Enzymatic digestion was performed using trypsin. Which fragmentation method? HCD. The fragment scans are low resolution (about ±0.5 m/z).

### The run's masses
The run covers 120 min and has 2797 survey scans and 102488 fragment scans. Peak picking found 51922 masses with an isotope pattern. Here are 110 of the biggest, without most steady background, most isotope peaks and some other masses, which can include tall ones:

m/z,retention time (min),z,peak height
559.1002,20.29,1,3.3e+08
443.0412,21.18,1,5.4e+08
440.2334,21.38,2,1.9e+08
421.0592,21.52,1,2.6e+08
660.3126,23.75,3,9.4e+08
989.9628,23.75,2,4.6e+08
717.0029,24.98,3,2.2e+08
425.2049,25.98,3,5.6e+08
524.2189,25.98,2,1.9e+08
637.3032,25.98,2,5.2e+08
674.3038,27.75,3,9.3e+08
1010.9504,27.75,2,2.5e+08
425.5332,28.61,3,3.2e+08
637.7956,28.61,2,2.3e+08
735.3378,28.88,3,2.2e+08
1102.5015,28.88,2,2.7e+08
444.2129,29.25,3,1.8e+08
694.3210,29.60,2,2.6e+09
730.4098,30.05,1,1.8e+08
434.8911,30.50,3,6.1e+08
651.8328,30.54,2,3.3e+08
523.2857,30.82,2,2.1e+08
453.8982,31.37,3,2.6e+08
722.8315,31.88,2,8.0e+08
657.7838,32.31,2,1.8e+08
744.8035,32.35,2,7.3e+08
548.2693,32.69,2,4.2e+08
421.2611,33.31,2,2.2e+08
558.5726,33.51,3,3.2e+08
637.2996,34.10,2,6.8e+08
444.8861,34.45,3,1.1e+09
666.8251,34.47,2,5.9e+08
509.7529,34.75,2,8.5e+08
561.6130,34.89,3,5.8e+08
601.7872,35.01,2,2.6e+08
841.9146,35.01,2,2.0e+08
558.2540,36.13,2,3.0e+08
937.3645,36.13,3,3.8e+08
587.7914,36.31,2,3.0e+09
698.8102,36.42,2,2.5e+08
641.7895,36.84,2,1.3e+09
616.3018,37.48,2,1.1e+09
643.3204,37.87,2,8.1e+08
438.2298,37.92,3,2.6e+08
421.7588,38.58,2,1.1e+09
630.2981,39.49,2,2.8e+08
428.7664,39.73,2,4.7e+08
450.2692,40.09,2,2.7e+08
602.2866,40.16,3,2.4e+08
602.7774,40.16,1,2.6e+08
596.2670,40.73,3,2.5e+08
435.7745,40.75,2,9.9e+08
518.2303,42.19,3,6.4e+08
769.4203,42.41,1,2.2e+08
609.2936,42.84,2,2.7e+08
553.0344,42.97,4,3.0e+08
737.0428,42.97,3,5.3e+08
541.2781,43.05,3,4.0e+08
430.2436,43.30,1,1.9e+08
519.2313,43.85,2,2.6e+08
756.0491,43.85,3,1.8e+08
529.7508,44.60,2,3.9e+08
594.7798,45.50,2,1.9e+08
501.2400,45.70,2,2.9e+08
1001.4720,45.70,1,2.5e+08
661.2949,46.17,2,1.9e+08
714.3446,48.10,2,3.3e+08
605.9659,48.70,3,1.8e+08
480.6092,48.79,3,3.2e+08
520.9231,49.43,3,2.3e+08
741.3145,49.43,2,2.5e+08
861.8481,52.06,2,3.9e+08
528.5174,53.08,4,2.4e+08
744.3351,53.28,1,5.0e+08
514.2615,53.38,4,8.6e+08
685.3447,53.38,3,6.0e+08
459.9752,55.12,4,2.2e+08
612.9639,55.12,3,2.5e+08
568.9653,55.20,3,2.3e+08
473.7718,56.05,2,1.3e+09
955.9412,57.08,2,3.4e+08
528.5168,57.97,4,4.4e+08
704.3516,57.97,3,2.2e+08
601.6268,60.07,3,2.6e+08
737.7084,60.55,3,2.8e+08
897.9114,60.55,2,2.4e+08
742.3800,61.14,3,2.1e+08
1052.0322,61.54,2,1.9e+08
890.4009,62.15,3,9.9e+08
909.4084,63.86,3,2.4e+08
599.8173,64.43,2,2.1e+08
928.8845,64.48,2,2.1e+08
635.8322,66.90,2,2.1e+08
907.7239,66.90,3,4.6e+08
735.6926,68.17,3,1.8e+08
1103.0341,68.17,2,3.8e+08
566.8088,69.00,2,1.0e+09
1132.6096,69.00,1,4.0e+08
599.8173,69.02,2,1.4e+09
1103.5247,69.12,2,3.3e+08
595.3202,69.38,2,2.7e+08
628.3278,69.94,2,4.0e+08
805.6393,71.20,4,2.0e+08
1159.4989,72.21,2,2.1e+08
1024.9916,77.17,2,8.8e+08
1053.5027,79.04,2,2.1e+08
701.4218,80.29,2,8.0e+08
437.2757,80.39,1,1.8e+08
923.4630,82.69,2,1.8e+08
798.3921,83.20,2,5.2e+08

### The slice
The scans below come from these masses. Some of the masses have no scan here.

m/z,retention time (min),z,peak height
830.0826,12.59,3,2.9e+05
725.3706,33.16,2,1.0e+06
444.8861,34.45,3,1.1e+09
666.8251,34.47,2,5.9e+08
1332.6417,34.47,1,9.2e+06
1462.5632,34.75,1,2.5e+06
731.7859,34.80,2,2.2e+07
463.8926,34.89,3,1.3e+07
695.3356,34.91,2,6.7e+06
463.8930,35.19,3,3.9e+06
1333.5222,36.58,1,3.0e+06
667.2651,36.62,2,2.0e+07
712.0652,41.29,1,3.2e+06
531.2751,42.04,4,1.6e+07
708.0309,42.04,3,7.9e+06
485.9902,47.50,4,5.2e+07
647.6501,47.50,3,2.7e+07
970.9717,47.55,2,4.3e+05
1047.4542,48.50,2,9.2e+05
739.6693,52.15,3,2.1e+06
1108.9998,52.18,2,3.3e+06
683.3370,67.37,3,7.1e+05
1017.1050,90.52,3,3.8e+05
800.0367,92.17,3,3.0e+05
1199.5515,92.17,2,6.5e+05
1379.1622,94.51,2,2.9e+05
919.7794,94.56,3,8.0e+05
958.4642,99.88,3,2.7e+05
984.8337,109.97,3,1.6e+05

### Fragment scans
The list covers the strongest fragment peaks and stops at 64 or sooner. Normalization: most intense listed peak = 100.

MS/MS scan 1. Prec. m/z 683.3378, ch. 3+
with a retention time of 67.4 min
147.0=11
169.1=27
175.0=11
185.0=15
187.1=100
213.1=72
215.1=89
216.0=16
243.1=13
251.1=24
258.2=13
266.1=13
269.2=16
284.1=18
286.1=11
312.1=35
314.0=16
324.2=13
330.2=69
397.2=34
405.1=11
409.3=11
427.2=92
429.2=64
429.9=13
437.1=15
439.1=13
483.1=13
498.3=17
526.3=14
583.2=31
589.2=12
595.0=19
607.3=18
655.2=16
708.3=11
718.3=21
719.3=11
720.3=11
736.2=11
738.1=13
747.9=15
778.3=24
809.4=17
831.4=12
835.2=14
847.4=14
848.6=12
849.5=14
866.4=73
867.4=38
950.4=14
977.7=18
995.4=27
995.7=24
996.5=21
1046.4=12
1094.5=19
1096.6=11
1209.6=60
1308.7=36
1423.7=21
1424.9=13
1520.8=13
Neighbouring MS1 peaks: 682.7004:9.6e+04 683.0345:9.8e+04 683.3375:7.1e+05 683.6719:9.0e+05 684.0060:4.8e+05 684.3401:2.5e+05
ID: VDVDVPDVDVEGPEWHLK (0.99)
Matched peaks: 147.0 (y1) | 187.1 (a2) | 215.1 (b2) | 243.1 (y2-NH3) | 286.1 (a3) | 314.0 (b3) | 397.2 (y3) | 429.2 (b4) | 437.1 (y11+++) | 498.3 (y8++) | 583.2 (y4) | 607.3 (b6-H2O) | 655.2 (y11++) | 809.4 (y6) | 849.5 (y7-NH3) | 866.4 (y7) | 867.4 (y7 iso1) | 995.4 (y8) | 1094.5 (y9) | 1209.6 (y10) | 1308.7 (y11) | 1423.7 (y12) | 1424.9 (y12 iso1) | 1520.8 (y13)

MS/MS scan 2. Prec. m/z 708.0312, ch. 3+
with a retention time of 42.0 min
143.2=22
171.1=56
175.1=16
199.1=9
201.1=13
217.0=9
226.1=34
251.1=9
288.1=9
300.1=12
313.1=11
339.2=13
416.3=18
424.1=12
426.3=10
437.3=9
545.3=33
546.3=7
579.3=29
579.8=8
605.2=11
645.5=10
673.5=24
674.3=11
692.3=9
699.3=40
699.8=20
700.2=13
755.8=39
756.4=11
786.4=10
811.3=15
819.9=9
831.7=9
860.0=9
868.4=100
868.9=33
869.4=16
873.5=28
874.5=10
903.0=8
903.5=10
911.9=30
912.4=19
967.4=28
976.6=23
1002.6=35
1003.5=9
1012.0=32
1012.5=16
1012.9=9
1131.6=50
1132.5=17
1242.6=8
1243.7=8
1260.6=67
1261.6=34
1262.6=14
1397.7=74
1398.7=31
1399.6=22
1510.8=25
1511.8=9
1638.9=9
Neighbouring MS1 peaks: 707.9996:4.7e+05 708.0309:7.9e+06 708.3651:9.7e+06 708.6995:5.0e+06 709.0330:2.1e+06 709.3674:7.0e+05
ID: VAESPQLHEEESLKEQLR (0.99)
Matched peaks: 143.2 (a2) | 171.1 (b2) | 175.1 (y1) | 288.1 (y2) | 300.1 (b3) | 416.3 (y3) | 437.3 (y7++) | 545.3 (y4) | 546.3 (y4 iso1) | 579.3 (y14+++) | 673.5 (y5) | 674.3 (y5 iso1) | 699.3 (y11++) | 755.8 (y12++) | 786.4 (y6) | 819.9 (y13++) | 868.4 (y14++) | 873.5 (y7) | 874.5 (y7 iso1) | 903.0 (y15-H2O++) | 911.9 (y15++) | 967.4 (y16-H2O++) | 976.6 (y16++) | 1002.6 (y8) | 1003.5 (y8 iso1) | 1012.0 (y17++) | 1131.6 (y9) | 1132.5 (y9 iso1) | 1242.6 (y10-H2O) | 1243.7 (y10-NH3) | 1260.6 (y10) | 1261.6 (y10 iso1) | 1397.7 (y11) | 1398.7 (y11 iso1) | 1510.8 (y12) | 1511.8 (y12 iso1) | 1638.9 (y13)

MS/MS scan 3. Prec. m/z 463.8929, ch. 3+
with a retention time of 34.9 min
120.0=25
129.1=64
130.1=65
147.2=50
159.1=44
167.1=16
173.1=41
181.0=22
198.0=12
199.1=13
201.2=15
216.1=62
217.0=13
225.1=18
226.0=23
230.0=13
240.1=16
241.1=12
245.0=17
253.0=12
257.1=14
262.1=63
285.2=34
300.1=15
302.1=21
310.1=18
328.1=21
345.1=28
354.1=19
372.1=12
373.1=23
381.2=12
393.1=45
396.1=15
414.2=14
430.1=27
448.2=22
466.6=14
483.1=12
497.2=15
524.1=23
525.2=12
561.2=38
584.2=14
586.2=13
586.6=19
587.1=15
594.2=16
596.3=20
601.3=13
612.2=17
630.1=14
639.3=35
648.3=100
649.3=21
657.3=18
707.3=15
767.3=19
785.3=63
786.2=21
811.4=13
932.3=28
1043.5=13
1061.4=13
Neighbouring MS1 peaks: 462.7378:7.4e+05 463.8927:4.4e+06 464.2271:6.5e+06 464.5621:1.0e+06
ID: LSQEFHSLE[Carbamidomethyl]DK (0.85)
Matched peaks: 120.0 (imm F) | 129.1 (y1-H2O) | 130.1 (y1-NH3) | 147.2 (y1) | 173.1 (a2) | 201.2 (b2) | 245.0 (y2-NH3) | 262.1 (y2) | 372.1 (b6++) | 393.1 (y6++) | 448.2 (y3) | 466.6 (y7++) | 561.2 (y4) | 639.3 (y10++) | 648.3 (y5) | 649.3 (y5 iso1) | 785.3 (y6) | 786.2 (y6 iso1) | 932.3 (y7) | 1061.4 (y8)

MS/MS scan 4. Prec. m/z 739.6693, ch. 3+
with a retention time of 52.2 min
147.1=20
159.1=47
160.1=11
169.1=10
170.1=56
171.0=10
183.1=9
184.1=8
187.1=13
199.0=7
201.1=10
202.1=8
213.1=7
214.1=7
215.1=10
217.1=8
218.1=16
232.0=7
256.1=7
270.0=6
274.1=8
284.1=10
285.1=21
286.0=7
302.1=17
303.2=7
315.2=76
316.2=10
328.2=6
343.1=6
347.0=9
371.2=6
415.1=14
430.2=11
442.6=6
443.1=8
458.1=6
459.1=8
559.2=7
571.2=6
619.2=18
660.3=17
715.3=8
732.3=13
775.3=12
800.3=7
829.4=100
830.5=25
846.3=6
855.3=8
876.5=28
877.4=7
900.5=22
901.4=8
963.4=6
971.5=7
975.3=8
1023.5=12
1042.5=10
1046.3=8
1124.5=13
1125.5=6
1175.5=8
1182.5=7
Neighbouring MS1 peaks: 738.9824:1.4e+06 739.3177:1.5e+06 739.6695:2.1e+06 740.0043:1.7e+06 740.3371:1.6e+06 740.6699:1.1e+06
ID: VDINEC[Carbamidomethyl]DEAEAAAPLC[Carbamidomethyl]VNAR (0.99)
Matched peaks: 187.1 (a2) | 215.1 (b2) | 328.2 (b3) | 459.1 (y4) | 571.2 (b5) | 619.2 (y5) | 715.3 (y6-NH3) | 732.3 (y6) | 829.4 (y7) | 830.5 (y7 iso1) | 846.3 (b7) | 900.5 (y8) | 901.4 (y8 iso1) | 971.5 (y9) | 975.3 (b8) | 1042.5 (y10) | 1046.3 (b9) | 1175.5 (b10)

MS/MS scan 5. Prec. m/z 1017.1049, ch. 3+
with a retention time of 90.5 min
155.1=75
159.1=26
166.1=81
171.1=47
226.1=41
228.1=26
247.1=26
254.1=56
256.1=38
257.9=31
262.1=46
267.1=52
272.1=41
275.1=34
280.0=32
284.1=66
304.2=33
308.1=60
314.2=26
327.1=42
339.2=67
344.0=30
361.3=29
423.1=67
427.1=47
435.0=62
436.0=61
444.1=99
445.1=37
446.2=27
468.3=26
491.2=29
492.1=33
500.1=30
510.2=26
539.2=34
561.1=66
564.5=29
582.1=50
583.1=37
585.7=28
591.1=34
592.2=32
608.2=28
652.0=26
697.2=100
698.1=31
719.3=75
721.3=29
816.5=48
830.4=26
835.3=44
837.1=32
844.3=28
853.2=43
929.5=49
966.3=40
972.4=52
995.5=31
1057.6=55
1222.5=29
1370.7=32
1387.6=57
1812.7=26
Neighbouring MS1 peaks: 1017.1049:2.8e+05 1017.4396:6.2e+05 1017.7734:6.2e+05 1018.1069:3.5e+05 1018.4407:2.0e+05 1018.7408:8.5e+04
ID: [Carbamidomethyl]-GC[Carbamidomethyl]C[Carbamidomethyl]FDSSIPGVPWC[Carbamidomethyl]FKPLQEAEC[Carbamidomethyl]TF (0.40)
Matched peaks: 159.1 (imm W) | 166.1 (y1) | 247.1 (a2) | 267.1 (y2) | 275.1 (b2) | 427.1 (y3) | 435.0 (b3) | 582.1 (b4) | 697.2 (b5) | 698.1 (b5 iso1) | 853.2 (b7-H2O) | 966.3 (b8-H2O) | 1222.5 (y10) | 1812.7 (y14)

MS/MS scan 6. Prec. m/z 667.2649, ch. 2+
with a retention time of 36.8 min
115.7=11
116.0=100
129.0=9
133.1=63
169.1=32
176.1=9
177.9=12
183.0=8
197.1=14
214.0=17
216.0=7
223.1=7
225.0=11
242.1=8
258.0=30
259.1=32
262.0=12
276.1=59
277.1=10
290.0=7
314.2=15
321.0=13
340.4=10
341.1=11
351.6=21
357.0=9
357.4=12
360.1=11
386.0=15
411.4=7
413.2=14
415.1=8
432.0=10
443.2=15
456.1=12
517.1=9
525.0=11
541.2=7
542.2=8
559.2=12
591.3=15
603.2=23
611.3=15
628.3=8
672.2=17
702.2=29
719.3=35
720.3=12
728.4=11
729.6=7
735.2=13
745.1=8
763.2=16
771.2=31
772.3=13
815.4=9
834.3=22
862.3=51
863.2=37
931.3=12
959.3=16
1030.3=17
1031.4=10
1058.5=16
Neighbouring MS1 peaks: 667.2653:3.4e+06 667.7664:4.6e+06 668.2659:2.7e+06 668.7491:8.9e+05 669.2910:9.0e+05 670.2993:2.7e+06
ID: VPTDEC[Carbamidomethyl]C[Carbamidomethyl]PVC[Carbamidomethyl]P (0.99)
Matched peaks: 116.0 (y1) | 169.1 (a2) | 197.1 (b2) | 258.0 (y2-H2O) | 259.1 (y2-NH3) | 276.1 (y2) | 413.2 (b4) | 542.2 (b5) | 702.2 (b6) | 834.3 (a7) | 862.3 (b7) | 931.3 (a8) | 959.3 (b8) | 1058.5 (b9)

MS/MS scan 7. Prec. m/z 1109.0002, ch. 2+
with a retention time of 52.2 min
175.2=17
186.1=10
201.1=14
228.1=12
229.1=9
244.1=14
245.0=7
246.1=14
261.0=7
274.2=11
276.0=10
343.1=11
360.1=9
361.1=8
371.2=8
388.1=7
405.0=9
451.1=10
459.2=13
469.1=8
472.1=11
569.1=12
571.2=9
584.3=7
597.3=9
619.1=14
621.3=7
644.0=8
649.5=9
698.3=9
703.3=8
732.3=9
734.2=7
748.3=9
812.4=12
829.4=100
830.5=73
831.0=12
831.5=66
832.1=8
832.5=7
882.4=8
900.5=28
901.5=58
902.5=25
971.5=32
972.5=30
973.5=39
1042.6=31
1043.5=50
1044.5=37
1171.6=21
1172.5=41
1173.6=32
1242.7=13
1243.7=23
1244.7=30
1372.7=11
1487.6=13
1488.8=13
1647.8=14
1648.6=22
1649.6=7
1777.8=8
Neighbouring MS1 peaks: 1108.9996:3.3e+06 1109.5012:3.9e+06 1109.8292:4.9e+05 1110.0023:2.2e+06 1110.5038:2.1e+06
The same neutral mass as scan 4, in a different charge state and at about the same time. Recurring here: that scan's b5, y4, y6, y7, y8, y9 and y10.
ID: VDINEC[Carbamidomethyl]DEAEAAAPLC[Carbamidomethyl]VNAR (0.99)
Matched peaks: 175.2 (y1) | 228.1 (y2-H2O) | 246.1 (y2) | 343.1 (y3-NH3) | 360.1 (y3) | 459.2 (y4) | 571.2 (b5) | 703.3 (a6) | 732.3 (y6) | 812.4 (y7-NH3) | 829.4 (y7) | 882.4 (y8-H2O) | 900.5 (y8) | 971.5 (y9) | 1042.6 (y10) | 1171.6 (y11) | 1242.7 (y12)

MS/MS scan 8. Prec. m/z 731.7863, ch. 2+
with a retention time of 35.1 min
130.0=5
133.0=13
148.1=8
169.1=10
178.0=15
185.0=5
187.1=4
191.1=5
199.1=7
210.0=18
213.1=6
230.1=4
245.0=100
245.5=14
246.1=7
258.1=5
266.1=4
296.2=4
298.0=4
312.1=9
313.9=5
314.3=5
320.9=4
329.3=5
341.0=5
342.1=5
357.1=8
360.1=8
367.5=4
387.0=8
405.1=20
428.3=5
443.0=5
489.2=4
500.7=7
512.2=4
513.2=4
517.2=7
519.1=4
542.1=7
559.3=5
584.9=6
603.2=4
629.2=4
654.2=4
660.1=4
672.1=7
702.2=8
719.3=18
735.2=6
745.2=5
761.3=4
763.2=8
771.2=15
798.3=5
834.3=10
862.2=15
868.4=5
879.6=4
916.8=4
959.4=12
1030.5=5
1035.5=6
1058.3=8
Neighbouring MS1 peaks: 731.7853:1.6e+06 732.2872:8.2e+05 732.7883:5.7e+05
Against scan 6, the neutral mass is about 129.04 Da heavier. Recurring here: scan 6's b5, b6, b7, b8 and b9. Moved by the same mass: scan 6's y1 to 245.0 (y2 here), y2 to 405.1 (y3 here).
ID: VPTDEC[Carbamidomethyl]C[Carbamidomethyl]PVC[Carbamidomethyl]PE (0.99)
Matched peaks: 130.0 (y1-H2O) | 148.1 (y1) | 169.1 (a2) | 245.0 (y2) | 298.0 (b3) | 387.0 (y3-H2O) | 405.1 (y3) | 542.1 (b5) | 702.2 (b6) | 761.3 (y6) | 834.3 (a7) | 862.2 (b7) | 959.4 (b8) | 1058.3 (b9)

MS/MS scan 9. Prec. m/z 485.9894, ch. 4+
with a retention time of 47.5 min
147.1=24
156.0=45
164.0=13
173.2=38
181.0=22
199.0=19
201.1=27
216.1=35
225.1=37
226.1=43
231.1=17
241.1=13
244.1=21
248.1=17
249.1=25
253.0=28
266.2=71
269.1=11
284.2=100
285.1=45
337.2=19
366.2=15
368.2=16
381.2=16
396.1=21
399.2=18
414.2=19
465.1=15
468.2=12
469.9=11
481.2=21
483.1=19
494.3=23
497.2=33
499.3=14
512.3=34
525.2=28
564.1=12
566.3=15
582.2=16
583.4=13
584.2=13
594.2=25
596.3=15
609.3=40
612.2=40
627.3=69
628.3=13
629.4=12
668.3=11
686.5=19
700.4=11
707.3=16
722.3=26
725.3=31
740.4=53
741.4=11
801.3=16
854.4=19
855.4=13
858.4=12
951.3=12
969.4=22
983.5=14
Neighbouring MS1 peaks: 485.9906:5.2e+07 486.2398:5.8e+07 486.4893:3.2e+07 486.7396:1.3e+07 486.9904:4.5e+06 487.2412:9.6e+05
ID: SQEFHSLEDKLDLDHK (0.99)
Matched peaks: 147.1 (y1) | 199.0 (b2-NH3) | 216.1 (b2) | 266.2 (y2-H2O) | 284.2 (y2) | 381.2 (y3-H2O) | 399.2 (y3) | 494.3 (y4-H2O) | 512.3 (y4) | 609.3 (y5-H2O) | 612.2 (b5-NH3) | 627.3 (y5) | 628.3 (y5 iso1) | 725.3 (y12++) | 740.4 (y6) | 741.4 (y6 iso1) | 983.5 (y8)

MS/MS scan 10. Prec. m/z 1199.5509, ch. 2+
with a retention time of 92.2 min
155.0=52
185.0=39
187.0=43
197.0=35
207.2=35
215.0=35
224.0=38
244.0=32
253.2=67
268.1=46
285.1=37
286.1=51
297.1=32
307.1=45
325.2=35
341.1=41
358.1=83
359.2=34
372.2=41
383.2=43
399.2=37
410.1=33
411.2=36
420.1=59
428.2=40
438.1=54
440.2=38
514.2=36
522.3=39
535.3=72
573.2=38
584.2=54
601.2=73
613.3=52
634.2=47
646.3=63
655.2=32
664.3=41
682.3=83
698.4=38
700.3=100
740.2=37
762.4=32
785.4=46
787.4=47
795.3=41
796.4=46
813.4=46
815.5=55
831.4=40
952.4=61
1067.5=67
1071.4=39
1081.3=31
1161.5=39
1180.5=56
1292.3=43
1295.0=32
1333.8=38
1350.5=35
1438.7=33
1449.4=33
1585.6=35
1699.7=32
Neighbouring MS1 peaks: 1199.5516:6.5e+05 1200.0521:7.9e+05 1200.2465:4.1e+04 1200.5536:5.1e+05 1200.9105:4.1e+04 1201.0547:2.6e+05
ID: GPSTLDELFEELDKNGDGEVSF (0.90)
Matched peaks: 155.0 (b2) | 253.2 (y2) | 325.2 (b4-H2O) | 655.2 (y12++) | 682.3 (b7-H2O) | 700.3 (b7) | 795.3 (b8-H2O) | 813.4 (b8) | 952.4 (y9) | 1067.5 (y10) | 1071.4 (b10-H2O) | 1180.5 (y11) | 1438.7 (y13) | 1585.6 (y14)

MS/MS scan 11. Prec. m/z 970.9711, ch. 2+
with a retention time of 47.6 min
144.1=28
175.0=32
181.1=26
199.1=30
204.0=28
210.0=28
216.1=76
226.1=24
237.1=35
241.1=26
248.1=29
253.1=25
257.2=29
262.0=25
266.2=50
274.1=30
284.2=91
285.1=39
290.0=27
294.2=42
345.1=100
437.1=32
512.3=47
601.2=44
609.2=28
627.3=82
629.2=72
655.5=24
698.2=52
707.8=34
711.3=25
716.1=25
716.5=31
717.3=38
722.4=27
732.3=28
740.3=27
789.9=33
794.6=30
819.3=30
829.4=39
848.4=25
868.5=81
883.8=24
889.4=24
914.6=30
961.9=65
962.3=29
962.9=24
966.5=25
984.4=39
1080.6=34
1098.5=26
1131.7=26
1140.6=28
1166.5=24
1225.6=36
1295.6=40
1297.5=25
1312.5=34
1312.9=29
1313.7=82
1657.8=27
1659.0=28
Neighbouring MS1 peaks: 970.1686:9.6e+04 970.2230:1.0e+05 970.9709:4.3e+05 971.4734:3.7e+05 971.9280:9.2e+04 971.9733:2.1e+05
Same neutral mass as scan 9, at another charge and at about the same time. The peaks in common include scan 9's b2, y2, y4, y5 and y6.
ID: SQEFHSLEDKLDLDHK (0.99)
Matched peaks: 199.1 (b2-NH3) | 216.1 (b2) | 266.2 (y2-H2O) | 284.2 (y2) | 345.1 (b3) | 512.3 (y4) | 601.2 (b10++ or a5) | 627.3 (y5) | 629.2 (b5) | 698.2 (b6-H2O) | 722.4 (y6-H2O) | 740.3 (y6) | 829.4 (b7) | 868.5 (y7) | 961.9 (parent-H2O++) | 966.5 (y8-NH3) | 1225.6 (y10) | 1297.5 (b11-NH3) | 1312.5 (y11) | 1657.8 (b14)

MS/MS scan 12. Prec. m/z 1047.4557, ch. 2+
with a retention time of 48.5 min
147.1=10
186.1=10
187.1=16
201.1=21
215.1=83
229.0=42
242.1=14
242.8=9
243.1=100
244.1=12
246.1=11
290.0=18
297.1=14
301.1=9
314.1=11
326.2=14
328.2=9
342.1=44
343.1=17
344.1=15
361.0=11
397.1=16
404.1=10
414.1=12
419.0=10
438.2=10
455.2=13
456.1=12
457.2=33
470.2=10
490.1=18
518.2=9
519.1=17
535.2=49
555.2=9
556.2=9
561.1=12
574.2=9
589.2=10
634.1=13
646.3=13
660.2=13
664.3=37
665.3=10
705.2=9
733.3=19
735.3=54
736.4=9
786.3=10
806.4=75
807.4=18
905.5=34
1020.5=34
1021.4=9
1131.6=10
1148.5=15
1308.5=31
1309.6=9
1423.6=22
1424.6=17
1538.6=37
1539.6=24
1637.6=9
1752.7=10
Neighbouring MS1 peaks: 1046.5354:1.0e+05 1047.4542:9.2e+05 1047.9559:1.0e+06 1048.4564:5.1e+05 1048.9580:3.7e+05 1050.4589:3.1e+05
ID: LEVDVDDC[Carbamidomethyl]QDVAAEC[Carbamidomethyl]EVK (0.99)
Matched peaks: 147.1 (y1) | 215.1 (a2) | 243.1 (b2) | 246.1 (y2) | 314.1 (a3) | 342.1 (b3) | 457.2 (b4) | 518.2 (y4-NH3) | 535.2 (y4) | 556.2 (b5) | 646.3 (y5-H2O) | 664.3 (y5) | 665.3 (y5 iso1) | 735.3 (y6) | 736.4 (y6 iso1) | 786.3 (b7) | 806.4 (y7) | 807.4 (y7 iso1) | 905.5 (y8) | 1020.5 (y9) | 1021.4 (y9 iso1) | 1131.6 (y10-NH3) | 1148.5 (y10) | 1308.5 (y11) | 1309.6 (y11 iso1) | 1423.6 (y12) | 1424.6 (y12 iso1) | 1538.6 (y13) | 1539.6 (y13 iso1) | 1637.6 (y14) | 1752.7 (y15)

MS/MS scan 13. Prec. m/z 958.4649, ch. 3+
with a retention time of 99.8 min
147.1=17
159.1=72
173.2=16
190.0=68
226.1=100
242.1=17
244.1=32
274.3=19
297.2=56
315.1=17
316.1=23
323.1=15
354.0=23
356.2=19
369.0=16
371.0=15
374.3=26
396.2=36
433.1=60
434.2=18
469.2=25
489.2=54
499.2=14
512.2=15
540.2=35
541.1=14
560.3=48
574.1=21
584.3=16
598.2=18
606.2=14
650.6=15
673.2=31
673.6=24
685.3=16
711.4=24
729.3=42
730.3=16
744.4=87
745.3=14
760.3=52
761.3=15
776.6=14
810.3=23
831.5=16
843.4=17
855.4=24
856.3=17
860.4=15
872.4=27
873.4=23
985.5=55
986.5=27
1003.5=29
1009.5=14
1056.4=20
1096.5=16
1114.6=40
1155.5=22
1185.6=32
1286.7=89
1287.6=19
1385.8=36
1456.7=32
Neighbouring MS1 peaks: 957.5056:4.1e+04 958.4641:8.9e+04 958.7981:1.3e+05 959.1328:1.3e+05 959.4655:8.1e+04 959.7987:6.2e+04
ID: [Acetyl]-M[Oxidation]WGPQAGGFSDPQAVTAEIQAIADQVK (0.99)
Matched peaks: 147.1 (y1) | 159.1 (imm W) | 190.0 (b1) | 374.3 (y3) | 433.1 (b3) | 434.2 (b3 iso1) | 489.2 (y4) | 512.2 (b4-H2O) | 560.3 (y5) | 673.2 (y6) | 729.3 (b6) | 730.3 (b6 iso1) | 744.4 (y7) | 745.3 (y7 iso1) | 843.4 (b8) | 855.4 (y8-NH3) | 856.3 (y8-NH3 iso1) | 872.4 (y8) | 985.5 (y9) | 986.5 (y9 iso1) | 1096.5 (y10-H2O) | 1114.6 (y10) | 1185.6 (y11) | 1286.7 (y12) | 1287.6 (y12 iso1) | 1385.8 (y13) | 1456.7 (y14)

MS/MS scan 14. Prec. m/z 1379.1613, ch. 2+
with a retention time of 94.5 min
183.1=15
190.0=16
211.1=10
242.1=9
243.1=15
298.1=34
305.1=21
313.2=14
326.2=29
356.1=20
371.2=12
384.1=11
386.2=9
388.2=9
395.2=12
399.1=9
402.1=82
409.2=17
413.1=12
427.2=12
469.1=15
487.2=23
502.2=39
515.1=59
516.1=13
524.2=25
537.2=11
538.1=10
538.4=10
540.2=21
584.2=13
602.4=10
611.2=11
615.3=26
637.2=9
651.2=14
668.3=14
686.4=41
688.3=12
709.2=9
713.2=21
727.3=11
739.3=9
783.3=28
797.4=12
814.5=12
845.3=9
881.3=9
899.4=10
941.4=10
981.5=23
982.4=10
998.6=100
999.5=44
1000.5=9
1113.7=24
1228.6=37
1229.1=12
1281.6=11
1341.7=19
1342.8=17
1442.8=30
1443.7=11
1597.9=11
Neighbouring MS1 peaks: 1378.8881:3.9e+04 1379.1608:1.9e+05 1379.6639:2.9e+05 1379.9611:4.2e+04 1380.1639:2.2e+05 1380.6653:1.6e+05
ID: [Acetyl]-M[Oxidation]DPLSELQDDLTLDDPSQALNQLK (0.99)
Matched peaks: 190.0 (b1) | 242.1 (y2-H2O) | 305.1 (b2) | 371.2 (y3-NH3) | 384.1 (b3-H2O) | 388.2 (y3) | 402.1 (b3) | 487.2 (a4) | 502.2 (y4) | 515.1 (b4) | 516.1 (b4 iso1) | 584.2 (b5-H2O) | 602.4 (b5) | 615.3 (y5) | 668.3 (y6-H2O) | 686.4 (y6) | 713.2 (b6-H2O) | 797.4 (y7-NH3) | 814.5 (y7) | 981.5 (y9-NH3) | 982.4 (y9-NH3 iso1) | 998.6 (y9) | 999.5 (y9 iso1) | 1113.7 (y10) | 1228.6 (y11) | 1341.7 (y12) | 1342.8 (y12 iso1) | 1442.8 (y13) | 1443.7 (y13 iso1)

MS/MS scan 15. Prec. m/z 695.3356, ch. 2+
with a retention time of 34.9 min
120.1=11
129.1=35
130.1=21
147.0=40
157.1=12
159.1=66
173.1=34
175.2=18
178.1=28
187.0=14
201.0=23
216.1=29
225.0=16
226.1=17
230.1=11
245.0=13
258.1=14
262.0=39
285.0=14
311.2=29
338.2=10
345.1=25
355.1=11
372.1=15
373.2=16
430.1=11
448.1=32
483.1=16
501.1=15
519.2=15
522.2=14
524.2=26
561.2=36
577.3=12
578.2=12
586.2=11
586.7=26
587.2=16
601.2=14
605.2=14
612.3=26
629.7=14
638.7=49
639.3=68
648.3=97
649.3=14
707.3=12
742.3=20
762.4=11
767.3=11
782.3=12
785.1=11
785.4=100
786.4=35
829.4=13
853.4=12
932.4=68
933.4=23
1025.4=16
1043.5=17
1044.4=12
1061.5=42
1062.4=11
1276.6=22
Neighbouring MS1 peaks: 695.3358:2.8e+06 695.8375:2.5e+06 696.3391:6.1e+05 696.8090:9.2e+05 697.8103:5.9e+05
The same neutral mass as scan 3, at another charge and at about the same time. Shared peaks include scan 3's y2, y3, y4, y5, y6, y7, y8 and y10++.
ID: LSQEFHSLE[Carbamidomethyl]DK (0.75)
Matched peaks: 120.1 (imm F) | 129.1 (y1-H2O) | 147.0 (y1) | 173.1 (a2) | 201.0 (b2) | 262.0 (y2) | 311.2 (b3-H2O) | 430.1 (y3-H2O or a4) | 448.1 (y3) | 561.2 (y4) | 577.3 (a5) | 587.2 (b5-H2O) | 605.2 (b5) | 639.3 (y10++) | 648.3 (y5) | 649.3 (y5 iso1) | 742.3 (b6) | 785.4 (y6) | 786.4 (y6 iso1) | 829.4 (b7) | 932.4 (y7) | 933.4 (y7 iso1) | 1061.5 (y8) | 1062.4 (y8 iso1) | 1276.6 (y10)

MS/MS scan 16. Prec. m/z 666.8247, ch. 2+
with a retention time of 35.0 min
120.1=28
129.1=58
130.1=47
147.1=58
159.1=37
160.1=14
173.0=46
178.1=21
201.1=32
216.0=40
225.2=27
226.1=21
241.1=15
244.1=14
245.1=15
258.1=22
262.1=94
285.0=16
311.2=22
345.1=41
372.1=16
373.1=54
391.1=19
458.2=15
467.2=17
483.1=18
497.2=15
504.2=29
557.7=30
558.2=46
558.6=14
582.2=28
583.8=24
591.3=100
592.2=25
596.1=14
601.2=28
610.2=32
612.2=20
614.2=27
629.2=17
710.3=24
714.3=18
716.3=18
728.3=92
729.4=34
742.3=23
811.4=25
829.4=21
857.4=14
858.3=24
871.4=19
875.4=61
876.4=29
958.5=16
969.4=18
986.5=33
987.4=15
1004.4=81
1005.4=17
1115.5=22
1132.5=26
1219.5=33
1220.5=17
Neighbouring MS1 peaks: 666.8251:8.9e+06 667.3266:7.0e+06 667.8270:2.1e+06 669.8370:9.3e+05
Against scan 3, the neutral mass is about 57.02 Da lighter. Shared peaks include scan 3's b2, y1 and y2. Moved by the same mass: scan 3's y3 to 391.1, y4 to 504.2, y5 to 591.3, y6 to 728.3, y7 to 875.4.
ID: LSQEFHSLEDK (0.99)
Matched peaks: 120.1 (imm F) | 129.1 (y1-H2O) | 147.1 (y1) | 173.0 (a2) | 201.1 (b2) | 244.1 (y2-H2O) | 245.1 (y2-NH3) | 262.1 (y2) | 311.2 (b3-H2O) | 373.1 (y3-H2O) | 391.1 (y3) | 458.2 (b4) | 504.2 (y4) | 591.3 (y5) | 592.2 (y5 iso1) | 610.2 (y10++) | 710.3 (y6-H2O) | 714.3 (a6) | 728.3 (y6) | 729.4 (y6 iso1) | 742.3 (b6) | 811.4 (b7-H2O) | 829.4 (b7) | 857.4 (y7-H2O) | 875.4 (y7) | 876.4 (y7 iso1) | 1004.4 (y8) | 1005.4 (y8 iso1) | 1115.5 (y9-NH3) | 1132.5 (y9) | 1219.5 (y10) | 1220.5 (y10 iso1)

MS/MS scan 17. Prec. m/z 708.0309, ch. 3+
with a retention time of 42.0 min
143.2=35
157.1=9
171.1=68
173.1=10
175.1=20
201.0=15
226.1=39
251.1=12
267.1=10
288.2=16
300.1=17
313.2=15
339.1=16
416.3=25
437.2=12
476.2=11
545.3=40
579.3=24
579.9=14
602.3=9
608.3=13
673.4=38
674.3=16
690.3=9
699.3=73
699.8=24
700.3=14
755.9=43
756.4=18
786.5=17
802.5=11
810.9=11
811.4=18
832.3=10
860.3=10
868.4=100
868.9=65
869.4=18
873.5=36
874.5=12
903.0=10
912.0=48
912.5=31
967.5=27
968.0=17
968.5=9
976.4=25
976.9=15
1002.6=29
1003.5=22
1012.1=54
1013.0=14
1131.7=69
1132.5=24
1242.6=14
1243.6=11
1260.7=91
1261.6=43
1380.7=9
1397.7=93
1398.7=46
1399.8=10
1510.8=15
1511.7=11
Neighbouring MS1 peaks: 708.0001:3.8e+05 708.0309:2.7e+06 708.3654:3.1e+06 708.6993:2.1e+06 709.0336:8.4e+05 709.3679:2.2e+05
Same precursor as scan 2 and at about the same time. The peaks in common include that scan's y11++, y12, y12++, y14++, y14+++, y15++, y16++ and y17++.
ID: VAESPQLHEEESLKEQLR (0.99)
Matched peaks: 143.2 (a2) | 157.1 (y1-H2O) | 171.1 (b2) | 175.1 (y1) | 288.2 (y2) | 300.1 (b3) | 416.3 (y3) | 545.3 (y4) | 579.3 (y14+++) | 608.3 (y15+++) | 673.4 (y5) | 674.3 (y5 iso1) | 699.3 (y11++) | 755.9 (y12++) | 786.5 (y6) | 868.4 (y14++) | 873.5 (y7) | 874.5 (y7 iso1) | 903.0 (y15-H2O++) | 912.0 (y15++) | 967.5 (y16-H2O++) | 976.4 (y16++) | 1002.6 (y8) | 1003.5 (y8 iso1) | 1012.1 (y17++) | 1131.7 (y9) | 1132.5 (y9 iso1) | 1242.6 (y10-H2O) | 1243.6 (y10-H2O iso1) | 1260.7 (y10) | 1261.6 (y10 iso1) | 1380.7 (y11-NH3) | 1397.7 (y11) | 1398.7 (y11 iso1) | 1510.8 (y12) | 1511.7 (y12 iso1)

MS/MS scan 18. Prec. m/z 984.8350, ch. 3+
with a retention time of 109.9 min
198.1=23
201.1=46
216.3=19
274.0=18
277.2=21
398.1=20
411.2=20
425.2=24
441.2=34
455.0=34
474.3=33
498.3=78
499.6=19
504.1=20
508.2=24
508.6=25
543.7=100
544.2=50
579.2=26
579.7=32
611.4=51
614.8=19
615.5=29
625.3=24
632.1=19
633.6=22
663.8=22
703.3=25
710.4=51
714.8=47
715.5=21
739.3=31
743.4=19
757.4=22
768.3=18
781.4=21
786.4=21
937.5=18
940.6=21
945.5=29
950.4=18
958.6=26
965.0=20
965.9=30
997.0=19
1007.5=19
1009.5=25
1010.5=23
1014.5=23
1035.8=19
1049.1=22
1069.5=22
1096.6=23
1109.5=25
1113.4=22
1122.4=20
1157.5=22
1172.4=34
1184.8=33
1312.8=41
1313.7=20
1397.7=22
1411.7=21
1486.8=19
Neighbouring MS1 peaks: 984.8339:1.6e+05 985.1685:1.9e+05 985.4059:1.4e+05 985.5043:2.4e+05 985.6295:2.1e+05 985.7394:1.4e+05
ID: [Carbamidomethyl]-TGPAASTLSDGAAAEALVESSEVAVIGFFK (0.50); alternatively TGPAASTLSD[Carbamidomethyl]GAAAEALVESSEVAVIGFFK (0.15)
The site of the modification is ambiguous.
Matched peaks (first sequence): 198.1 (b2-H2O) | 277.2 (y2-NH3) | 441.2 (y3) | 455.0 (b5) | 498.3 (y4) | 543.7 (b12++) | 611.4 (y5) | 625.3 (b7-H2O) | 710.4 (y6) | 714.8 (b16++) | 781.4 (y7) | 958.6 (b10) | 1009.5 (y9) | 1096.6 (y10) | 1122.4 (b24++) | 1157.5 (b13) | 1312.8 (y12) | 1313.7 (y12 iso1) | 1397.7 (y29++) | 1411.7 (y13)

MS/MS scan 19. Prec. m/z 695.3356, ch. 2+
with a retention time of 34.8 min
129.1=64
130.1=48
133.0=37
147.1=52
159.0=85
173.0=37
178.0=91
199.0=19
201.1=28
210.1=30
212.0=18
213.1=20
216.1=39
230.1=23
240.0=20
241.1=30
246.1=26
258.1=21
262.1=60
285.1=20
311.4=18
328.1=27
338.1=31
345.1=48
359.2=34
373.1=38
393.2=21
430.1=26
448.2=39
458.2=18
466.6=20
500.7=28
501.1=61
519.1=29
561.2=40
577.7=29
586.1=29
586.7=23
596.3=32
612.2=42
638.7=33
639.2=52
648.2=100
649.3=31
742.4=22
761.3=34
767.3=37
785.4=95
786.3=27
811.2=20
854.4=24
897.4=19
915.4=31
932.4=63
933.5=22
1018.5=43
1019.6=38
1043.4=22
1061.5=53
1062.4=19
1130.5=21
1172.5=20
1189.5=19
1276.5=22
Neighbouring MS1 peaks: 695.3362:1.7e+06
The same neutral mass as scan 3, in a different charge state and at about the same time. Shared peaks include scan 3's y3, y4, y5, y6, y6++, y7, y7++ and y8.
ID: LSQEFHSLE[Carbamidomethyl]DK (0.70)
Matched peaks: 129.1 (y1-H2O) | 147.1 (y1) | 173.0 (a2) | 201.1 (b2) | 262.1 (y2) | 393.2 (y6++) | 430.1 (y3-H2O or a4) | 448.2 (y3) | 458.2 (b4) | 466.6 (y7++) | 561.2 (y4) | 638.7 (y10++) | 648.2 (y5) | 649.3 (y5 iso1) | 742.4 (b6) | 785.4 (y6) | 786.3 (y6 iso1) | 811.2 (b7-H2O) | 932.4 (y7) | 933.5 (y7 iso1) | 1043.4 (y8-H2O) | 1061.5 (y8) | 1062.4 (y8 iso1) | 1172.5 (y9-NH3) | 1189.5 (y9) | 1276.5 (y10)

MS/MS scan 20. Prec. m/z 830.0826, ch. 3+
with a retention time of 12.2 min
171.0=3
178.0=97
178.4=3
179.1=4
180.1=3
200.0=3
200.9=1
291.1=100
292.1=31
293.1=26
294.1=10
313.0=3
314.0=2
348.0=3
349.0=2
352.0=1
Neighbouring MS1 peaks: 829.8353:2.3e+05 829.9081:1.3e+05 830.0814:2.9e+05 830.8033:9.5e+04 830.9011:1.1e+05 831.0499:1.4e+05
ID: unknown

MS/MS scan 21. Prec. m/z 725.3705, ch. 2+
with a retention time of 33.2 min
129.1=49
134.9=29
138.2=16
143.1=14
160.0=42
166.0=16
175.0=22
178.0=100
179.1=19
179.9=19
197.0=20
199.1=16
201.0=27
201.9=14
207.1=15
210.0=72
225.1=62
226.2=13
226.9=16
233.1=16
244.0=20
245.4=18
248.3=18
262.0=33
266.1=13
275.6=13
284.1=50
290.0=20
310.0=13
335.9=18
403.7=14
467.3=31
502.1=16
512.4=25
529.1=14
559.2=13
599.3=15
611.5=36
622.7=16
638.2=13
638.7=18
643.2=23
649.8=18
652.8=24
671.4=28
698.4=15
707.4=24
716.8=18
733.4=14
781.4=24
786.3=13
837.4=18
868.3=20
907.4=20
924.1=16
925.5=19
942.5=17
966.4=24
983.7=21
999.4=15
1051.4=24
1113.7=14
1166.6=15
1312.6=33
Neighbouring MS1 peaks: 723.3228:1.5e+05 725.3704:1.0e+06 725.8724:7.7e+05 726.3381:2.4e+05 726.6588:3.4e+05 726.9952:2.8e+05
Against scan 11, the neutral mass is about 491.20 Da lighter. Shared peaks include that scan's y2, y4, y7 and y11. Shifted by that mass: that scan's b14 to 1166.6 (b10 here).
ID: HSLEDKLDLDHK (0.99)
Matched peaks: 129.1 (y1-H2O) | 197.0 (a2) | 207.1 (b2-H2O) | 225.1 (b2) | 266.1 (y2-H2O) | 284.1 (y2) | 310.0 (a3) | 467.3 (b4) | 512.4 (y4) | 868.3 (y7) | 966.4 (y8-NH3) | 983.7 (y8) | 1051.4 (b9) | 1166.6 (b10) | 1312.6 (y11)

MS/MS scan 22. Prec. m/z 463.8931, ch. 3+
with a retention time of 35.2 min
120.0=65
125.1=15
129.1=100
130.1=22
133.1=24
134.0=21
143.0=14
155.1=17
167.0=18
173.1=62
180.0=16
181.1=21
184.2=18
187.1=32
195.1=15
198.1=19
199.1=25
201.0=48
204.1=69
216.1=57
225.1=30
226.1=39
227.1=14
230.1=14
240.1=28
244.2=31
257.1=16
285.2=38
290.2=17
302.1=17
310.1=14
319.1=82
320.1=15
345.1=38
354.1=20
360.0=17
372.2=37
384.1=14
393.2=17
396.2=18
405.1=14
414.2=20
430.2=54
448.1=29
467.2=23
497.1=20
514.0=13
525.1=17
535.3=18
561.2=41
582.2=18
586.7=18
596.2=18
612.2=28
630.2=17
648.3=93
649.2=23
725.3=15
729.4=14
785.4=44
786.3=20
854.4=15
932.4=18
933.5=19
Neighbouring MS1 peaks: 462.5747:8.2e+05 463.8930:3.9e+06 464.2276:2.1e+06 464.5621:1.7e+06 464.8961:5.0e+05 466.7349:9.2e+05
The same precursor as scan 3 and at about the same time. A modification may sit on another residue here, which would move the fragments between the two sites. Recurring here: that scan's b2, b6++, y3, y4, y5, y6, y6++ and y7.
ID: LSQEFHSLED[Carbamidomethyl]K (0.55); alternatively LSQEFHSLEDK[Carbamidomethyl] (0.15)
The site of the modification is ambiguous.
Matched peaks (first sequence): 120.0 (imm F) | 129.1 (y1-H2O) | 173.1 (a2) | 201.0 (b2) | 302.1 (y2-NH3) | 319.1 (y2) | 372.2 (b6++) | 393.2 (y6++) | 430.2 (y3-H2O or a4) | 448.1 (y3) | 561.2 (y4) | 648.3 (y5) | 649.2 (y5 iso1) | 785.4 (y6) | 786.3 (y6 iso1) | 932.4 (y7)

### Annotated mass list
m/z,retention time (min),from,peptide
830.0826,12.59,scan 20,unknown
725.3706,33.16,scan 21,HSLEDKLDLDHK
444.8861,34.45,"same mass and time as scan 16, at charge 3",LSQEFHSLEDK
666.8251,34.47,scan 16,LSQEFHSLEDK
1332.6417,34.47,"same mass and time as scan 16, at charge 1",LSQEFHSLEDK
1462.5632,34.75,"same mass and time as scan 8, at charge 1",VPTDEC[Carbamidomethyl]C[Carbamidomethyl]PVC[Carbamidomethyl]PE
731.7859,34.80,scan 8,VPTDEC[Carbamidomethyl]C[Carbamidomethyl]PVC[Carbamidomethyl]PE
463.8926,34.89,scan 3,LSQEFHSLE[Carbamidomethyl]DK
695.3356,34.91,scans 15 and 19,LSQEFHSLE[Carbamidomethyl]DK (uncertain)
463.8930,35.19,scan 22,LSQEFHSLED[Carbamidomethyl]K (uncertain)
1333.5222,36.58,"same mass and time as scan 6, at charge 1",VPTDEC[Carbamidomethyl]C[Carbamidomethyl]PVC[Carbamidomethyl]P
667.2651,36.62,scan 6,VPTDEC[Carbamidomethyl]C[Carbamidomethyl]PVC[Carbamidomethyl]P
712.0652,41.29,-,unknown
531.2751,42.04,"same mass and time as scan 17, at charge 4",VAESPQLHEEESLKEQLR
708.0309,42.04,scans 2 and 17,VAESPQLHEEESLKEQLR
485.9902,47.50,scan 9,SQEFHSLEDKLDLDHK
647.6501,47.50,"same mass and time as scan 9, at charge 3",SQEFHSLEDKLDLDHK
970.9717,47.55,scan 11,SQEFHSLEDKLDLDHK
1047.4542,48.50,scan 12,LEVDVDDC[Carbamidomethyl]QDVAAEC[Carbamidomethyl]EVK
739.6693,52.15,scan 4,VDINEC[Carbamidomethyl]DEAEAAAPLC[Carbamidomethyl]VNAR
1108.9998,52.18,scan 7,VDINEC[Carbamidomethyl]DEAEAAAPLC[Carbamidomethyl]VNAR
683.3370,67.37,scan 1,VDVDVPDVDVEGPEWHLK
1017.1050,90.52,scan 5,[Carbamidomethyl]-GC[Carbamidomethyl]C[Carbamidomethyl]FDSSIPGVPWC[Carbamidomethyl]FKPLQEAEC[Carbamidomethyl]TF (only a guess)
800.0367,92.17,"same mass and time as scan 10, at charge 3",GPSTLDELFEELDKNGDGEVSF
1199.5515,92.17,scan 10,GPSTLDELFEELDKNGDGEVSF
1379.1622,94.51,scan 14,[Acetyl]-M[Oxidation]DPLSELQDDLTLDDPSQALNQLK
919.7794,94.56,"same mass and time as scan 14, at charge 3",[Acetyl]-M[Oxidation]DPLSELQDDLTLDDPSQALNQLK
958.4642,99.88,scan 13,[Acetyl]-M[Oxidation]WGPQAGGFSDPQAVTAEIQAIADQVK
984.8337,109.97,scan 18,[Carbamidomethyl]-TGPAASTLSDGAAAEALVESSEVAVIGFFK (uncertain)